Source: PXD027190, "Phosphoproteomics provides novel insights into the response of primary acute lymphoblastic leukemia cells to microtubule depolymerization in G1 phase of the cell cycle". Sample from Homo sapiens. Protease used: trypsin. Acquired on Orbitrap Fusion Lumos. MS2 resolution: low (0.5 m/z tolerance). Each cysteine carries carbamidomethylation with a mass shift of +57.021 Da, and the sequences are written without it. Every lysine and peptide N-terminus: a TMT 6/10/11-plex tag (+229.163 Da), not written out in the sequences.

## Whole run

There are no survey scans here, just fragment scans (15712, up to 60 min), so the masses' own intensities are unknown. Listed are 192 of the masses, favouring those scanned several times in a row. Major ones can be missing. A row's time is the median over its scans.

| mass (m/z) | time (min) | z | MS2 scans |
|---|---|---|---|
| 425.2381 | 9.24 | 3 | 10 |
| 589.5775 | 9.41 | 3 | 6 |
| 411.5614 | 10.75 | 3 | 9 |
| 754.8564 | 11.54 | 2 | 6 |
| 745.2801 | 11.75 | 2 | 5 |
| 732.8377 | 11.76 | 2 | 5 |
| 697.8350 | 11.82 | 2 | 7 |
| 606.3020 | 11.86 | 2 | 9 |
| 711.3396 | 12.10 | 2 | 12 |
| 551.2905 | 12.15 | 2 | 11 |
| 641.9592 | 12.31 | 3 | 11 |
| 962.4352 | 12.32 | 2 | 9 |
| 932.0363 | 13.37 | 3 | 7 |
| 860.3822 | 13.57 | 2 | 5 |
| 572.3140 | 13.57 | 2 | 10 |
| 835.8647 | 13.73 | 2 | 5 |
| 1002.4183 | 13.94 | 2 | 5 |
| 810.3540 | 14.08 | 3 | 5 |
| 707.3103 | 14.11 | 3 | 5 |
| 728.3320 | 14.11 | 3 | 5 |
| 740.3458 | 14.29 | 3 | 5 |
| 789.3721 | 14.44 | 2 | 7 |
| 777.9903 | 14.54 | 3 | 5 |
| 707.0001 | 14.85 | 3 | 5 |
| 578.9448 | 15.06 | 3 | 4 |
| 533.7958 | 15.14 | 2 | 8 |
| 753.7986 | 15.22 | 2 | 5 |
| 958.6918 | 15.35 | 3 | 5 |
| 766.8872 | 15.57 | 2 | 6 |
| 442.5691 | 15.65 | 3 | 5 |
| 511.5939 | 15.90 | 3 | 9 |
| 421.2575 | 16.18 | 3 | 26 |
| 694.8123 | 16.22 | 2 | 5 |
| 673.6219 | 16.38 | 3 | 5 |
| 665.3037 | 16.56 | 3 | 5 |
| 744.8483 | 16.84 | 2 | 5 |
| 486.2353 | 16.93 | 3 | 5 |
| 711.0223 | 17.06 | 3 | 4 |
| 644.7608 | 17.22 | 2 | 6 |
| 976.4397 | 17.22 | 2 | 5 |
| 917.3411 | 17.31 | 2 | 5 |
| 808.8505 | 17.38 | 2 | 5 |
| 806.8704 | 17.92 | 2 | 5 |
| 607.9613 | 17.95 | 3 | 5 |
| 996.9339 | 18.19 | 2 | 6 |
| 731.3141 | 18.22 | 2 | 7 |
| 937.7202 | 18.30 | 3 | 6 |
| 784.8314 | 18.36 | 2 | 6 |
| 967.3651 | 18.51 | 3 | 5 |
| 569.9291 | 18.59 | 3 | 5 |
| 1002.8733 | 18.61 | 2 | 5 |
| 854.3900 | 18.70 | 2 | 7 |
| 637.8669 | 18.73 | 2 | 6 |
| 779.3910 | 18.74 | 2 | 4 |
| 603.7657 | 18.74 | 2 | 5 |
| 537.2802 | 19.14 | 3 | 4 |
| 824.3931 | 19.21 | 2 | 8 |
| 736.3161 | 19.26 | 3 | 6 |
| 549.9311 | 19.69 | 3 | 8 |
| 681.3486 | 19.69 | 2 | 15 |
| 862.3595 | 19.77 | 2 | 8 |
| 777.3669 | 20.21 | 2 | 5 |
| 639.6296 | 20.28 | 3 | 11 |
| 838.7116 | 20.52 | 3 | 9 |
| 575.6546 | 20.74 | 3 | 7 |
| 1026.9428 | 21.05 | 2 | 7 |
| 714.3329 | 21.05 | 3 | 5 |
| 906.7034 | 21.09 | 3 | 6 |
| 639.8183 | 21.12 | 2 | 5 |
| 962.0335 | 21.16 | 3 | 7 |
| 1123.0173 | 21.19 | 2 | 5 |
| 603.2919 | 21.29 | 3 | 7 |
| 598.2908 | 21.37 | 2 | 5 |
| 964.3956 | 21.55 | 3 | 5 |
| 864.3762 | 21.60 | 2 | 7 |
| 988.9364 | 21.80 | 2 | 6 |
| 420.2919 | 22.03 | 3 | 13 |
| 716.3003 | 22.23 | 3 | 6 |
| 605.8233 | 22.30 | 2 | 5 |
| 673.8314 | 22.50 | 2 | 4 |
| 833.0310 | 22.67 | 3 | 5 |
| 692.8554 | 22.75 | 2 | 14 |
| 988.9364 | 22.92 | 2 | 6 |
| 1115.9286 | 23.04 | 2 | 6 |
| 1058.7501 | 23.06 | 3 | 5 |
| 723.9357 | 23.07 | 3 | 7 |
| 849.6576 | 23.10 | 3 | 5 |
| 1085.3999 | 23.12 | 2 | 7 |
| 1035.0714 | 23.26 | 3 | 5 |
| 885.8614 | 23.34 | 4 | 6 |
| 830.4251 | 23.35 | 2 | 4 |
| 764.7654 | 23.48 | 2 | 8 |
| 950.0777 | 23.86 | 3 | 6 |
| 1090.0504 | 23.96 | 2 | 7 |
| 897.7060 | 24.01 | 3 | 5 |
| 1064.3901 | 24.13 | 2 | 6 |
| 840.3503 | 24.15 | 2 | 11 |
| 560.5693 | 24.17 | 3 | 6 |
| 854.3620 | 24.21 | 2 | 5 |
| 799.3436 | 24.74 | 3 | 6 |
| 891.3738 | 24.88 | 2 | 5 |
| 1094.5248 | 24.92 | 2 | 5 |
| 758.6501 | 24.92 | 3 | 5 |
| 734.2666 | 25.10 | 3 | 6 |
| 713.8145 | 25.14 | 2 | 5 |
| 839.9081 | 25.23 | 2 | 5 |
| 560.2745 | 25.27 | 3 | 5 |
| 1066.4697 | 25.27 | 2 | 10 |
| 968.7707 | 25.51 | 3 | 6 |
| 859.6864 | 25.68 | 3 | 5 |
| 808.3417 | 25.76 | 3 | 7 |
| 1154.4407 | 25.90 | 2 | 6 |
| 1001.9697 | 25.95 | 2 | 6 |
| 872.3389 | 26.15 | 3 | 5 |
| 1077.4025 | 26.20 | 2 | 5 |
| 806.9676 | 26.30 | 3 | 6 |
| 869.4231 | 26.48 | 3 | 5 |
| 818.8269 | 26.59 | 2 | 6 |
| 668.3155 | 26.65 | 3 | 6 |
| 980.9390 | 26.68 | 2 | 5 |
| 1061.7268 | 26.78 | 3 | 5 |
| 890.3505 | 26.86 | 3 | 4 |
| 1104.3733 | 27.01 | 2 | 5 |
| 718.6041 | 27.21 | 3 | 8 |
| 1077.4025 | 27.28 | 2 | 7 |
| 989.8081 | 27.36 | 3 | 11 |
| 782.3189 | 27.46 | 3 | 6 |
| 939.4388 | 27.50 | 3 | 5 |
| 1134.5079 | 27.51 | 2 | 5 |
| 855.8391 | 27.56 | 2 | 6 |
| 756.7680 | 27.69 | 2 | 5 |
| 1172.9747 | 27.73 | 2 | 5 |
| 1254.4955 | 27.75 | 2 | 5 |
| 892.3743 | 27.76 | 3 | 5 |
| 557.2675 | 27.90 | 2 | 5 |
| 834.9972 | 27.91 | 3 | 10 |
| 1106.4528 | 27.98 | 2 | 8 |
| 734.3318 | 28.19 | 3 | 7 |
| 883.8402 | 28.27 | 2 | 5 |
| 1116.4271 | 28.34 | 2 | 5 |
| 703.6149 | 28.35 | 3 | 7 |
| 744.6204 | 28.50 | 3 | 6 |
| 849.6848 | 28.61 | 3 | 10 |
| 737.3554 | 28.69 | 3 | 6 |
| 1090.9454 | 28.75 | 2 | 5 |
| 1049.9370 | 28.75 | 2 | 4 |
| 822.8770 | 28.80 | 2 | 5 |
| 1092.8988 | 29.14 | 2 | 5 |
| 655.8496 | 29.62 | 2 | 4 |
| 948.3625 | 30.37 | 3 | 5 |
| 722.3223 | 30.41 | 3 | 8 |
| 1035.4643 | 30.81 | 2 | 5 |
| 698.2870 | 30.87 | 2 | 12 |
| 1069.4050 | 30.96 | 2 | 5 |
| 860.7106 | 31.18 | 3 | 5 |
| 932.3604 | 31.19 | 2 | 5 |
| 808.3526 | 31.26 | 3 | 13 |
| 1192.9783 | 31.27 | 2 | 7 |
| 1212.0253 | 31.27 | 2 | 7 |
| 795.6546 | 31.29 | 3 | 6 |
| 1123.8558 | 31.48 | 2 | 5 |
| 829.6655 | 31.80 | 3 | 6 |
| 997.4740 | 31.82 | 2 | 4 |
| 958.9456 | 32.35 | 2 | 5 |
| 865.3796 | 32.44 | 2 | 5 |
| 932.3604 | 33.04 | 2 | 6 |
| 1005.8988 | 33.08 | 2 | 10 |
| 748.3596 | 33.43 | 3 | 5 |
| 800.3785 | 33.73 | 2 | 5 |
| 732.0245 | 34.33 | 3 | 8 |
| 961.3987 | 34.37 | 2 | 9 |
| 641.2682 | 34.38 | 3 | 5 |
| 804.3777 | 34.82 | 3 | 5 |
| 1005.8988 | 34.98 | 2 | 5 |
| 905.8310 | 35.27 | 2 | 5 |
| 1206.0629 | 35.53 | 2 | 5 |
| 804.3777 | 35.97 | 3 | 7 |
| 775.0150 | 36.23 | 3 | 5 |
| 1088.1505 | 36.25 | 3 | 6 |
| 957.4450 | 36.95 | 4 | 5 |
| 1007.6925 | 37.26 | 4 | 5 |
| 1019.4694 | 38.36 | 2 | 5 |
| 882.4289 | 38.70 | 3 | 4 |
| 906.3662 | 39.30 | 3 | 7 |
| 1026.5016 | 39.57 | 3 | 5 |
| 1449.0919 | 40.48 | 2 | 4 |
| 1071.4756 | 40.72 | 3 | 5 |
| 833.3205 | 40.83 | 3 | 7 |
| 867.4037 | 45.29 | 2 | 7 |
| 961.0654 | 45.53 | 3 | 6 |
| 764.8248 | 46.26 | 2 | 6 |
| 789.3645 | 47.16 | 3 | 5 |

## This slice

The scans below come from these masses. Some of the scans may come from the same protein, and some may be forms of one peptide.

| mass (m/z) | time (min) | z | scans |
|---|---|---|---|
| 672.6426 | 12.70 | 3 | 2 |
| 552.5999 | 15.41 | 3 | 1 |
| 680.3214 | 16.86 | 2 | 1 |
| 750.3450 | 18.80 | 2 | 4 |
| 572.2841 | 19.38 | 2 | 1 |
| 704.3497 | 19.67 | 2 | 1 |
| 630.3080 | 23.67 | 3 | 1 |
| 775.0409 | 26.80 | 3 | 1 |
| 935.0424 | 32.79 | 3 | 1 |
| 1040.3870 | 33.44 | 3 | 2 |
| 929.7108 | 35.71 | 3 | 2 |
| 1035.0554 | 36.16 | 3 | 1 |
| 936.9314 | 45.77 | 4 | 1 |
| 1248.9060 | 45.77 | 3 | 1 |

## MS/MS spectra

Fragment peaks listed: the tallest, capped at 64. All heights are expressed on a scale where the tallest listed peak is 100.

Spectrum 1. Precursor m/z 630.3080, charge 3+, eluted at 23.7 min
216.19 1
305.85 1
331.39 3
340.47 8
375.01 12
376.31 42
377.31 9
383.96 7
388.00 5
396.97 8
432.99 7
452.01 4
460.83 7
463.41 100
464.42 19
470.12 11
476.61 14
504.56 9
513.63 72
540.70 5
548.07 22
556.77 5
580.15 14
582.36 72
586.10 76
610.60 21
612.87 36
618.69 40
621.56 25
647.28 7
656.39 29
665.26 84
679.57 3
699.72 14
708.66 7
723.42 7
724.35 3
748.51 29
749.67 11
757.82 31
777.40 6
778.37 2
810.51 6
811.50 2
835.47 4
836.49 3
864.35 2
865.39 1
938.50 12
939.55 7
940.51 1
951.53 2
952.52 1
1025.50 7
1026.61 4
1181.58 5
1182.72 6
Best match: TFGSTSQSSS(ph)FSK (confidence 95%)
Protein: Zinc finger protein 644 (ZNF644, Q9H582)
Peaks accounted for:
463.41	y2
665.26	b11-H3PO4²⁺
513.63	b8²⁺
376.31	y1
757.82	b12²⁺
748.51	b12-H2O²⁺
548.07	b9-H2O²⁺
610.60	y3
464.42	y2 isotope
476.61	y6²⁺
938.50	b7
470.12	b7²⁺
504.56	b8-H2O²⁺
377.31	y1 isotope
340.47	y4-H3PO4²⁺
396.97	b6-H2O²⁺
708.66	b12-H3PO4²⁺
939.55	b7 isotope
383.96	y5-H3PO4²⁺
1025.50	b8
723.42	b5
432.99	y5²⁺
460.83	b7-H2O²⁺
777.40	y4
810.51	b6
1181.58	b10-H3PO4
556.77	b9²⁺
1026.61	b8 isotope
679.57	y4-H3PO4
724.35	b5 isotope
331.39	b1
811.50	b6 isotope
864.35	y5
951.53	y6
778.37	y4 isotope
865.39	y5 isotope
952.52	y6 isotope

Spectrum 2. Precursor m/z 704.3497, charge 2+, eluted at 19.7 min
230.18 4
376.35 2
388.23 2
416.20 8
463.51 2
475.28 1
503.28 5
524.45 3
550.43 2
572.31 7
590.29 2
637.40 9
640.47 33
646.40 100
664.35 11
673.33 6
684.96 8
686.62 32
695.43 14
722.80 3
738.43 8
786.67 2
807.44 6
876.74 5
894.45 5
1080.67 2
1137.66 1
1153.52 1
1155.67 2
Best match: WSS(ph)TSSSK (confidence 70%) or WSST(ph)SSSK (confidence 20%)
Protein: Double-strand break repair protein MRE11 (MRE11, P49959)
Peaks accounted for, assuming the first:
695.43	precursor-H2O²⁺
637.40	y4
416.20	b1
738.43	y5
572.31	b3-H3PO4
807.44	y6-H3PO4
673.33	b4-H3PO4
894.45	y7-H3PO4
503.28	b2
550.43	y3
463.51	y2
376.35	y1
388.23	a1
475.28	a2

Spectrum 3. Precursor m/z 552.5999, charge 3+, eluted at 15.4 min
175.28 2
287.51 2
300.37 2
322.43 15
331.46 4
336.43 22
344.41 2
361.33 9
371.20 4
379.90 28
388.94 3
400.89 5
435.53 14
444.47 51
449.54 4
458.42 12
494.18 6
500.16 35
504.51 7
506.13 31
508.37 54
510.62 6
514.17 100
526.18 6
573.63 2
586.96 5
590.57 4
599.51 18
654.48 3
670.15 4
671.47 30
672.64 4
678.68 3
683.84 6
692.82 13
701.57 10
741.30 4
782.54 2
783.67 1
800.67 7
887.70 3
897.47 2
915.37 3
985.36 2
Best match: RGLDEDRGS(ph)WR (confidence 99%)
Protein: Eukaryotic translation initiation factor 3 subunit A (EIF3A, Q14152)
Peaks accounted for:
444.47	y7-H3PO4²⁺
671.47	b4
379.90	y6-H3PO4²⁺
336.43	b4²⁺
599.51	b9-H3PO4²⁺
322.43	y5-H3PO4²⁺
692.82	b10-H3PO4²⁺
458.42	b6²⁺
361.33	y2
800.67	b5
586.96	y10-H3PO4²⁺
400.89	b5²⁺
672.64	b4 isotope
915.37	b6
654.48	b4-NH3
782.54	b5-H2O
175.28	y1
897.47	b6-H2O
985.36	y7
783.67	b5-H2O isotope

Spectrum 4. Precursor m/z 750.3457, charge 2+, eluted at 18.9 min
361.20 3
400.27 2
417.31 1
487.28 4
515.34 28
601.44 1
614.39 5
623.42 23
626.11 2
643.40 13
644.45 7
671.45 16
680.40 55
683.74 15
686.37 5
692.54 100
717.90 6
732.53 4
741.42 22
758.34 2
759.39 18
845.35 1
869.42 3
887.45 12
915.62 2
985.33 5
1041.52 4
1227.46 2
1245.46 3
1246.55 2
Relative to scan 3, the neutral mass is about 156.10 Da lighter. Shared peaks include scan 3's y2 and y7. Moved by the same mass: that scan's b4 to 515.34 (b3 here), b6 to 759.39 (b5 here).
Best match: GLDEDRGS(ph)WR (confidence 99%)
Protein: Eukaryotic translation initiation factor 3 subunit A (EIF3A, Q14152)
Peaks accounted for:
515.34	b3
759.39	b5
643.40	y5-H3PO4
887.45	y7-H3PO4
614.39	b9-H3PO4²⁺
985.33	y7
1041.52	b8-H3PO4
361.20	y2
758.34	y6-H3PO4
1227.46	b9-H3PO4
915.62	b6
400.27	b2

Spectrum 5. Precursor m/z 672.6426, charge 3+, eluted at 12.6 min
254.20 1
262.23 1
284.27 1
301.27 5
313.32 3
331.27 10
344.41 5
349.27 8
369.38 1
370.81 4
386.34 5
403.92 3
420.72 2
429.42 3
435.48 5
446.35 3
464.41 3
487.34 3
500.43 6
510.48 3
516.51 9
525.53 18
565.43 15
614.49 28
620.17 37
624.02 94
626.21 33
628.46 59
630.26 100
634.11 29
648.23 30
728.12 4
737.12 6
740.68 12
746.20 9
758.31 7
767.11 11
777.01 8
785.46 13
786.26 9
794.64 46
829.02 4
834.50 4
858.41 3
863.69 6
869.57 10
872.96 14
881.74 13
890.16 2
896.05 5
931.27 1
Best match: RGPAEESSS(ph)WRDSSR (confidence 50%) or RGPAEESS(ph)SWRDSSR (confidence 25%) or RGPAEES(ph)SSWRDSSR (confidence 20%)
Protein: Eukaryotic translation initiation factor 3 subunit A (EIF3A, Q14152)
Peaks accounted for, assuming the first:
620.17	y5
525.53	y9-H3PO4²⁺ or y13³⁺
565.43	y9-H2O²⁺
785.46	b12-H3PO4²⁺
740.68	b5
767.11	y14-H3PO4²⁺
331.27	y3-H2O
869.57	b6
777.01	b11²⁺
349.27	y3
435.48	b6²⁺
386.34	b1
834.50	b12²⁺
829.02	b13-H3PO4²⁺
728.12	b11-H3PO4²⁺
370.81	b5²⁺
403.92	y6²⁺
464.41	y4
446.35	y4-H2O
262.23	y2

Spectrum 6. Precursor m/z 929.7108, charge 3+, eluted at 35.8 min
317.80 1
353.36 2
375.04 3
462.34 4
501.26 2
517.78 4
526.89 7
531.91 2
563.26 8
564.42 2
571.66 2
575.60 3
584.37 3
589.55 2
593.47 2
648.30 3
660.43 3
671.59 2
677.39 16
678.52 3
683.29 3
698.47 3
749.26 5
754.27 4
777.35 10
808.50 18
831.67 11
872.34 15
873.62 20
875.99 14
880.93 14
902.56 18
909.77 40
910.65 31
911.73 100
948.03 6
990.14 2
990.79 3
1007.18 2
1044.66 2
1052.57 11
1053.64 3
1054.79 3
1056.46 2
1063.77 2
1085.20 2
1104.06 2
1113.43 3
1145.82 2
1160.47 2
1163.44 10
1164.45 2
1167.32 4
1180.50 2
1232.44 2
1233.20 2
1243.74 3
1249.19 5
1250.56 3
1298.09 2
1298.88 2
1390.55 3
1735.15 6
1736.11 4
Best match: GVDFES(ph)SEDDDDDPFMNTSSLR (confidence 60%) or GVDFESS(ph)EDDDDDPFMNTSSLR (confidence 40%)
Protein: Double-strand break repair protein MRE11 (MRE11, P49959)
Peaks accounted for, assuming the first:
808.50	y7
677.39	y6
1052.57	y9
1163.44	b18²⁺
777.35	b5
563.26	y5
526.89	y9²⁺
462.34	y4
1390.55	b10
584.37	y10²⁺
660.43	y6-NH3
1053.64	y9 isotope
1250.56	b20²⁺
648.30	b4
678.52	y6 isotope
375.04	y3
1007.18	b16-H3PO4²⁺
501.26	b3
1298.09	b21-H2O²⁺
564.42	y5 isotope
1160.47	b8

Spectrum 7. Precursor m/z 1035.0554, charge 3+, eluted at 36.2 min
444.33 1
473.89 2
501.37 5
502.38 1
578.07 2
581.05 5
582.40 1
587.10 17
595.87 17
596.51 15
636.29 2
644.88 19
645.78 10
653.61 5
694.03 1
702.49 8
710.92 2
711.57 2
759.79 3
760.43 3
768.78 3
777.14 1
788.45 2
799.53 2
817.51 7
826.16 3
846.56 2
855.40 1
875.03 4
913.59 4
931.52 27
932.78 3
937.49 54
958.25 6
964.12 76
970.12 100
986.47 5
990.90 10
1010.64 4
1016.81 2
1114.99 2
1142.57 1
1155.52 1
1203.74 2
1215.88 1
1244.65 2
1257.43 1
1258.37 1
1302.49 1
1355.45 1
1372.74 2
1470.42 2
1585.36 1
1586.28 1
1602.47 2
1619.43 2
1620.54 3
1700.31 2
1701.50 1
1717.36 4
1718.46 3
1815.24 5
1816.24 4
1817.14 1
Best match: GVDFES(ph)S(ph)EDDDDDPFMNTSS(ph)LRR (confidence 45%) or GVDFES(ph)S(ph)EDDDDDPFMNTS(ph)SLRR (confidence 35%) or GVDFES(ph)S(ph)EDDDDDPFMNT(ph)SSLRR (confidence 20%)
Protein: Double-strand break repair protein MRE11 (MRE11, P49959)
Peaks accounted for, assuming the first:
644.88	y10²⁺
595.87	y10-H3PO4²⁺
596.51	y9²⁺
702.49	y11²⁺
817.51	y13²⁺
501.37	b3
653.61	y11-H3PO4²⁺
913.59	y7
875.03	y14²⁺
759.79	y12²⁺
768.78	y13-H3PO4²⁺
932.78	y15²⁺
826.16	y14-H3PO4²⁺
846.56	b6-H3PO4
710.92	y12-H3PO4²⁺
1142.57	b8-H3PO4
502.38	b3 isotope

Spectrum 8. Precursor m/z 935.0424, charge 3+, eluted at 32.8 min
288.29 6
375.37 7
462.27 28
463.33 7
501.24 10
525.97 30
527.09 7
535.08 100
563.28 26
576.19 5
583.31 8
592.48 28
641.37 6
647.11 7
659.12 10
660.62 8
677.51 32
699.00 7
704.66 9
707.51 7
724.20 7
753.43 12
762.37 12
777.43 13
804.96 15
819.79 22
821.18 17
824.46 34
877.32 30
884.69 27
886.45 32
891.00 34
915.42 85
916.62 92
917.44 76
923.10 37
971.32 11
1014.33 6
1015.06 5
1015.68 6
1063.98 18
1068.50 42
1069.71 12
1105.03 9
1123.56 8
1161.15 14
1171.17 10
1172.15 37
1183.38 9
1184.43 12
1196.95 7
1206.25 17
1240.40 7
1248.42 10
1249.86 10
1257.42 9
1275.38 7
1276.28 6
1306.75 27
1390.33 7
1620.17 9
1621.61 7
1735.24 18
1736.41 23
Best match: GVDFES(ph)SEDDDDDPFM(ox)NTSSLR (confidence 50%) or GVDFESS(ph)EDDDDDPFM(ox)NTSSLR (confidence 45%)
Protein: Double-strand break repair protein MRE11 (MRE11, P49959)
Peaks accounted for, assuming the first:
535.08	y9²⁺
916.62	b14²⁺
1068.50	y9
824.46	y7
886.45	y15²⁺
677.51	y6
462.27	y4
592.48	y10²⁺
563.28	y5
819.79	b13-H3PO4²⁺
1063.98	b16²⁺
1206.25	b19-H2O²⁺
777.43	b5
753.43	b11²⁺
971.32	y8
501.24	b3
1183.38	y10
704.66	b11-H3PO4²⁺
1257.42	b9-H2O
463.33	y4 isotope
375.37	y3
1390.33	b10
707.51	y12²⁺
1275.38	b9
1276.28	b9 isotope
288.29	y2
1015.06	b16-H3PO4²⁺

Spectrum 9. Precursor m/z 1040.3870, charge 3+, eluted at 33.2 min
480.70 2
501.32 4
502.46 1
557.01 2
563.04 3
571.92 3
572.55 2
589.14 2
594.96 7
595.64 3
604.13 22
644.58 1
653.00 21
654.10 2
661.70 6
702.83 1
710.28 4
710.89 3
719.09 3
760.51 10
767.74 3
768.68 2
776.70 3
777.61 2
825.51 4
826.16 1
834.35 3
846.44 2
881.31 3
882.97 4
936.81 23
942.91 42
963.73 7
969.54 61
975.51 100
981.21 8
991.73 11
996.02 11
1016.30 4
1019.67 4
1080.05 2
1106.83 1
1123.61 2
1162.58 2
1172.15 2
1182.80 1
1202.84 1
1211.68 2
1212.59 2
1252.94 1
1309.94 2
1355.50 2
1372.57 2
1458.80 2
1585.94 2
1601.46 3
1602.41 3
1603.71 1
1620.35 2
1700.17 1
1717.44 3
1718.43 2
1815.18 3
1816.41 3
Best match: GVDFES(ph)S(ph)EDDDDDPFM(ox)NTSS(ph)LRR (confidence 40%) or GVDFES(ph)S(ph)EDDDDDPFM(ox)NTS(ph)SLRR (confidence 35%) or GVDFES(ph)S(ph)EDDDDDPFM(ox)NT(ph)SSLRR (confidence 10%)
Protein: Double-strand break repair protein MRE11 (MRE11, P49959)
Peaks accounted for, assuming the first:
604.13	y10-H3PO4²⁺ or y9²⁺
653.00	y10²⁺
996.02	y16-H2O²⁺
760.51	b5-NH3
501.32	b3
710.28	y11²⁺
882.97	y14²⁺
825.51	y13²⁺
719.09	y12-H3PO4²⁺
767.74	y12²⁺
1211.68	b18²⁺
589.14	y14³⁺
1355.50	b9
1372.57	b10-H3PO4
846.44	b6-H3PO4
502.46	b3 isotope

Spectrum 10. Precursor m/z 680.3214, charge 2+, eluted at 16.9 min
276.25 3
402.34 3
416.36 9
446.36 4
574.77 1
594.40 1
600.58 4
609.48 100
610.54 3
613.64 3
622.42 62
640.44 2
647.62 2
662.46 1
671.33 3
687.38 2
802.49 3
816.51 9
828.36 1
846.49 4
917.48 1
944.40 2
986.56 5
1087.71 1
Best match: ADTGLETS(ph)TR (confidence 85%)
Protein: Double-strand break repair protein MRE11 (MRE11, P49959)
Peaks accounted for:
416.36	b2
816.51	b6
986.56	b8-H3PO4
846.49	y8-H3PO4
446.36	y4-H3PO4
276.25	y2
671.33	precursor-H2O²⁺
687.38	b5
1087.71	b9-H3PO4
917.48	b7

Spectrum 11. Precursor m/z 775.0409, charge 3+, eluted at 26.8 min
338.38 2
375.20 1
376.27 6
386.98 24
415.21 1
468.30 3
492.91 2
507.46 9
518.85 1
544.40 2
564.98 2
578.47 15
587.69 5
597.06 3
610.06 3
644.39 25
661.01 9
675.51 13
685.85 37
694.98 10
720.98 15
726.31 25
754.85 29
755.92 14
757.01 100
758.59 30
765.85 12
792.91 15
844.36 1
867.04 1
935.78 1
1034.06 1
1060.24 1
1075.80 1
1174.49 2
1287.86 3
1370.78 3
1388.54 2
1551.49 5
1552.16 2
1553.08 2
Best match: GQESEY(ph)GNITYPPAMK (confidence 80%) or GQES(ph)EYGNITYPPAMK (confidence 20%)
Protein: Tyrosine-protein phosphatase non-receptor type 6 (PTPN6, P29350)
Peaks accounted for, assuming the first:
685.85	b10-H2O²⁺
644.39	b9²⁺
386.98	y5²⁺
578.47	y3
675.51	y4
694.98	b10²⁺
661.01	y10²⁺
507.46	y2
376.27	y1
587.69	b8²⁺
468.30	y6²⁺
1287.86	b9
1370.78	b10-H2O
1174.49	b8
544.40	b3

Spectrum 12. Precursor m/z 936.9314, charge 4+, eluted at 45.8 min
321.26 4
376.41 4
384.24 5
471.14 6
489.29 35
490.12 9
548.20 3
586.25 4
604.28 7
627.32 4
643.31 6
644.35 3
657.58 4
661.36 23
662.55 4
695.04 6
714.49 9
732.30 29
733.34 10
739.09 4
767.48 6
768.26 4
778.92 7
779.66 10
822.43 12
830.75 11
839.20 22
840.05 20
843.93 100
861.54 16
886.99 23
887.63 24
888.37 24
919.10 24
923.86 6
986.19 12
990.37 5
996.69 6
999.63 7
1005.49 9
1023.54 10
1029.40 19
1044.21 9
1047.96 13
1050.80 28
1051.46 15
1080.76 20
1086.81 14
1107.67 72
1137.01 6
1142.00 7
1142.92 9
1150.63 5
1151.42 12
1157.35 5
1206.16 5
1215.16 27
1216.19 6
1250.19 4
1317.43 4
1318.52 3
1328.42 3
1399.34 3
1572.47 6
Best match: LITSFLELHCLESPTELSQSS(ph)DSEAGDPASQS (confidence 35%) or LITSFLELHCLESPTELSQSSDS(ph)EAGDPASQS (confidence 20%) or LITSFLELHCLESPTELSQS(ph)SDSEAGDPASQS (confidence 15%) or LITSFLELHCLESPTELS(ph)QSSDSEAGDPASQS (confidence 10%)
Protein: Cytochrome b-245 chaperone 1 (CYBC1, Q9BQA9), if the peptide is right
Peaks accounted for, assuming the first:
843.93	b12²⁺
489.29	y5
732.30	y8
1050.80	b16²⁺
661.36	y7
886.99	b13²⁺
861.54	y9
986.19	b15²⁺
733.34	y8 isotope
490.12	y5 isotope
714.49	y8-H2O or y14-H2O²⁺
778.92	b11²⁺
604.28	y6
643.31	y7-H2O
1150.63	b18²⁺
586.25	y6-H2O
1317.43	y13
662.55	y7 isotope
321.26	y3
1399.34	b22²⁺
1318.52	y13 isotope

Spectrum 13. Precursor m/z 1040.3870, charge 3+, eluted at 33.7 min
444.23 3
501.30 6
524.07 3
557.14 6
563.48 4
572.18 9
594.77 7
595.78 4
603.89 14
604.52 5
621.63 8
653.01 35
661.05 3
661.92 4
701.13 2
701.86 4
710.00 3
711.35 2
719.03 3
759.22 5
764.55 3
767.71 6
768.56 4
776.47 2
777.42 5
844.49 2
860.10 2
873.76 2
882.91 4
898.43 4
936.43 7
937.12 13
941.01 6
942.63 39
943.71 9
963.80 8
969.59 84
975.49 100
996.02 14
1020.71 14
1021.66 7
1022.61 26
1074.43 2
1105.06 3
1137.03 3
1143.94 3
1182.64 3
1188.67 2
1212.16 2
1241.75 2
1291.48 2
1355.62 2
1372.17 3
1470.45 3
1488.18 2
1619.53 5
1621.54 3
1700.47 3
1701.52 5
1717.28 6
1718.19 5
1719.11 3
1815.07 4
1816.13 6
Best match: GVDFES(ph)S(ph)EDDDDDPFM(ox)NTSS(ph)LRR (confidence 35%) or GVDFES(ph)S(ph)EDDDDDPFM(ox)NTS(ph)SLRR (confidence 30%) or GVDFES(ph)S(ph)EDDDDDPFM(ox)NT(ph)SSLRR (confidence 20%)
Protein: Double-strand break repair protein MRE11 (MRE11, P49959)
Peaks accounted for, assuming the first:
653.01	y10²⁺
996.02	y16-H2O²⁺
603.89	y10-H3PO4²⁺
572.18	b8-H3PO4²⁺
621.63	y15-H2O³⁺ or y15-NH3³⁺
501.30	b3
777.42	b5
882.91	y14²⁺
719.03	y12-H3PO4²⁺
1700.47	b12
1470.45	b10
444.23	y3
1355.62	b9
776.47	y13-H3PO4²⁺

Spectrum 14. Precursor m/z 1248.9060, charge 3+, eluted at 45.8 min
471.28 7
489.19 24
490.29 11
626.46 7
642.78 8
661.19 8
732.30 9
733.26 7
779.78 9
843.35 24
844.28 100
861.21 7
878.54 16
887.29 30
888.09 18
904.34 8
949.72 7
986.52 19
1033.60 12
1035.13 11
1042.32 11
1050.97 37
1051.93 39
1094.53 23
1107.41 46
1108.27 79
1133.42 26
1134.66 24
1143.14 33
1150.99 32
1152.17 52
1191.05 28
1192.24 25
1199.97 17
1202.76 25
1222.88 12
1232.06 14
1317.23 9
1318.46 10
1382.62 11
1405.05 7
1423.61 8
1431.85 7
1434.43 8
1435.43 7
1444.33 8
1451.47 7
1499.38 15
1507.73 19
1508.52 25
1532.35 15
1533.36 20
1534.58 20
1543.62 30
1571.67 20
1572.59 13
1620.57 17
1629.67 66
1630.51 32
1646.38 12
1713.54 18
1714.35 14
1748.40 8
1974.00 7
Best match: LITSFLELHCLESPTELSQSS(ph)DSEAGDPASQS (confidence 25%) or LITSFLELHCLESPTELSQS(ph)SDSEAGDPASQS (confidence 20%) or LITSFLELHCLESPTELSQSSDS(ph)EAGDPASQS (confidence 20%) or LITSFLELHCLESPTELS(ph)QSSDSEAGDPASQS (confidence 10%)
Protein: Cytochrome b-245 chaperone 1 (CYBC1, Q9BQA9), if the peptide is right
Peaks accounted for, assuming the first:
844.28	y9-NH3
1107.41	b17²⁺
1050.97	b16²⁺
1150.99	b18²⁺
887.29	b13²⁺
489.19	y5
843.35	y9-H2O or b12²⁺
1571.67	b26²⁺
986.52	b15²⁺
1532.35	y15
1033.60	b7
1317.23	y13
732.30	y8
904.34	b6
1434.43	y15-H3PO4
642.78	b9²⁺
661.19	y7
471.28	y5-H2O
861.21	y9
1435.43	y15-H3PO4 isotope
626.46	b4-H2O

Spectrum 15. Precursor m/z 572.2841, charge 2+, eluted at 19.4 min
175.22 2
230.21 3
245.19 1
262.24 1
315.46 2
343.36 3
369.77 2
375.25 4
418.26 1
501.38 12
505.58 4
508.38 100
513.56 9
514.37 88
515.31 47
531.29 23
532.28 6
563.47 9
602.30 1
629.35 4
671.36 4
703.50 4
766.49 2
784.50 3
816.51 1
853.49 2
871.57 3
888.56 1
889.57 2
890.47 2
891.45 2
Best match: LGDSS(ph)LSR (confidence 95%)
Protein: Eukaryotic translation initiation factor 3 subunit A (EIF3A, Q14152)
Peaks accounted for:
531.29	y5-H3PO4
563.47	precursor-H2O²⁺
532.28	y5-H3PO4 isotope
375.25	y3
671.36	b5-H3PO4
629.35	y5
703.50	y7-H3PO4
784.50	b6-H3PO4
871.57	b7-H3PO4
343.36	b1
175.22	y1
262.24	y2

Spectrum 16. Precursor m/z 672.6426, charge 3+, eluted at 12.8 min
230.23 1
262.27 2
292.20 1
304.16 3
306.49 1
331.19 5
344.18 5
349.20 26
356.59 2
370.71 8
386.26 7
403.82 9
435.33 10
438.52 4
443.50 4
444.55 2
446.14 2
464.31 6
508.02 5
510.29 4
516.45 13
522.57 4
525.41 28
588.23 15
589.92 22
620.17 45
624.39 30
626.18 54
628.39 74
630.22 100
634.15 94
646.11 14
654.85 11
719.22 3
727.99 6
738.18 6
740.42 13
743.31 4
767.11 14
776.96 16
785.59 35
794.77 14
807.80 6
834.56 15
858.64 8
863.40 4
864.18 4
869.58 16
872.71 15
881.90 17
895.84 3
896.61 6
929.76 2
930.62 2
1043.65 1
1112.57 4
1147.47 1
Best match: RGPAEESSS(ph)WRDSSR (confidence 75%) or RGPAEESS(ph)SWRDSSR (confidence 15%) or RGPAEES(ph)SSWRDSSR (confidence 5%)
Protein: Eukaryotic translation initiation factor 3 subunit A (EIF3A, Q14152)
Peaks accounted for, assuming the first:
620.17	y5
785.59	b12-H3PO4²⁺
525.41	y9-H3PO4²⁺ or y13³⁺
349.20	y3
589.92	y10-H3PO4²⁺
776.96	b11²⁺
834.56	b12²⁺
872.71	b14-H3PO4²⁺
767.11	y14-H3PO4²⁺
740.42	b5
435.33	b6²⁺
403.82	y6²⁺
370.71	b5²⁺
386.26	b1
727.99	b11-H3PO4²⁺
464.31	y4
331.19	y3-H2O
1112.57	b9-H3PO4
438.52	y7-H3PO4²⁺
446.14	y4-H2O
1043.65	b8
1147.47	y9

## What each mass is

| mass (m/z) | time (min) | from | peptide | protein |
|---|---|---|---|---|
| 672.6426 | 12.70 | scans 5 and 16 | RGPAEESSS(ph)WRDSSR (site uncertain) | EIF3A |
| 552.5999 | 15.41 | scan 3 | RGLDEDRGS(ph)WR | EIF3A |
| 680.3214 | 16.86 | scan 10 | ADTGLETS(ph)TR | MRE11 |
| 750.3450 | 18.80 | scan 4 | GLDEDRGS(ph)WR | EIF3A |
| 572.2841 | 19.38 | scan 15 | LGDSS(ph)LSR | EIF3A |
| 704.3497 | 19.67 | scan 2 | WSS(ph)TSSSK (site uncertain) | MRE11 |
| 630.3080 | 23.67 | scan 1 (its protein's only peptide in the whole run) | TFGSTSQSSS(ph)FSK | ZNF644 (rests on one peptide) |
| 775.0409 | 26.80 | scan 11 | GQESEY(ph)GNITYPPAMK (site uncertain) | PTPN6 |
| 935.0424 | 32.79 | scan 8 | GVDFES(ph)SEDDDDDPFM(ox)NTSSLR (site uncertain) | MRE11 |
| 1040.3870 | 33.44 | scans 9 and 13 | GVDFES(ph)S(ph)EDDDDDPFM(ox)NTSS(ph)LRR (site uncertain) | MRE11 |
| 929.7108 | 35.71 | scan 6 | GVDFES(ph)SEDDDDDPFMNTSSLR (site uncertain) | MRE11 |
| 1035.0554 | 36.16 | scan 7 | GVDFES(ph)S(ph)EDDDDDPFMNTSS(ph)LRR (site uncertain) | MRE11 |
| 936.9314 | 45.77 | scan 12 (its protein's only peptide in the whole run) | LITSFLELHCLESPTELSQSS(ph)DSEAGDPASQS (only a guess) | CYBC1, if the peptide is right (rests on one peptide) |
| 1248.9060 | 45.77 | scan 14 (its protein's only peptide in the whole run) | LITSFLELHCLESPTELSQSS(ph)DSEAGDPASQS (only a guess) | CYBC1, if the peptide is right (rests on one peptide) |

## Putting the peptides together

- Scans 2, 6, 7, 8, 9, 10 and 13: 4 peptides of Double-strand break repair protein MRE11 (MRE11, P49959). These scans cover residues 595-604, 666-673 and 683-705 of its 708 residues.
- Scans 3, 4, 5, 15 and 16: 4 peptides of Eukaryotic translation initiation factor 3 subunit A (EIF3A, Q14152). These scans cover residues 878-885, 1020-1030 and 1250-1264 of its 1382 residues.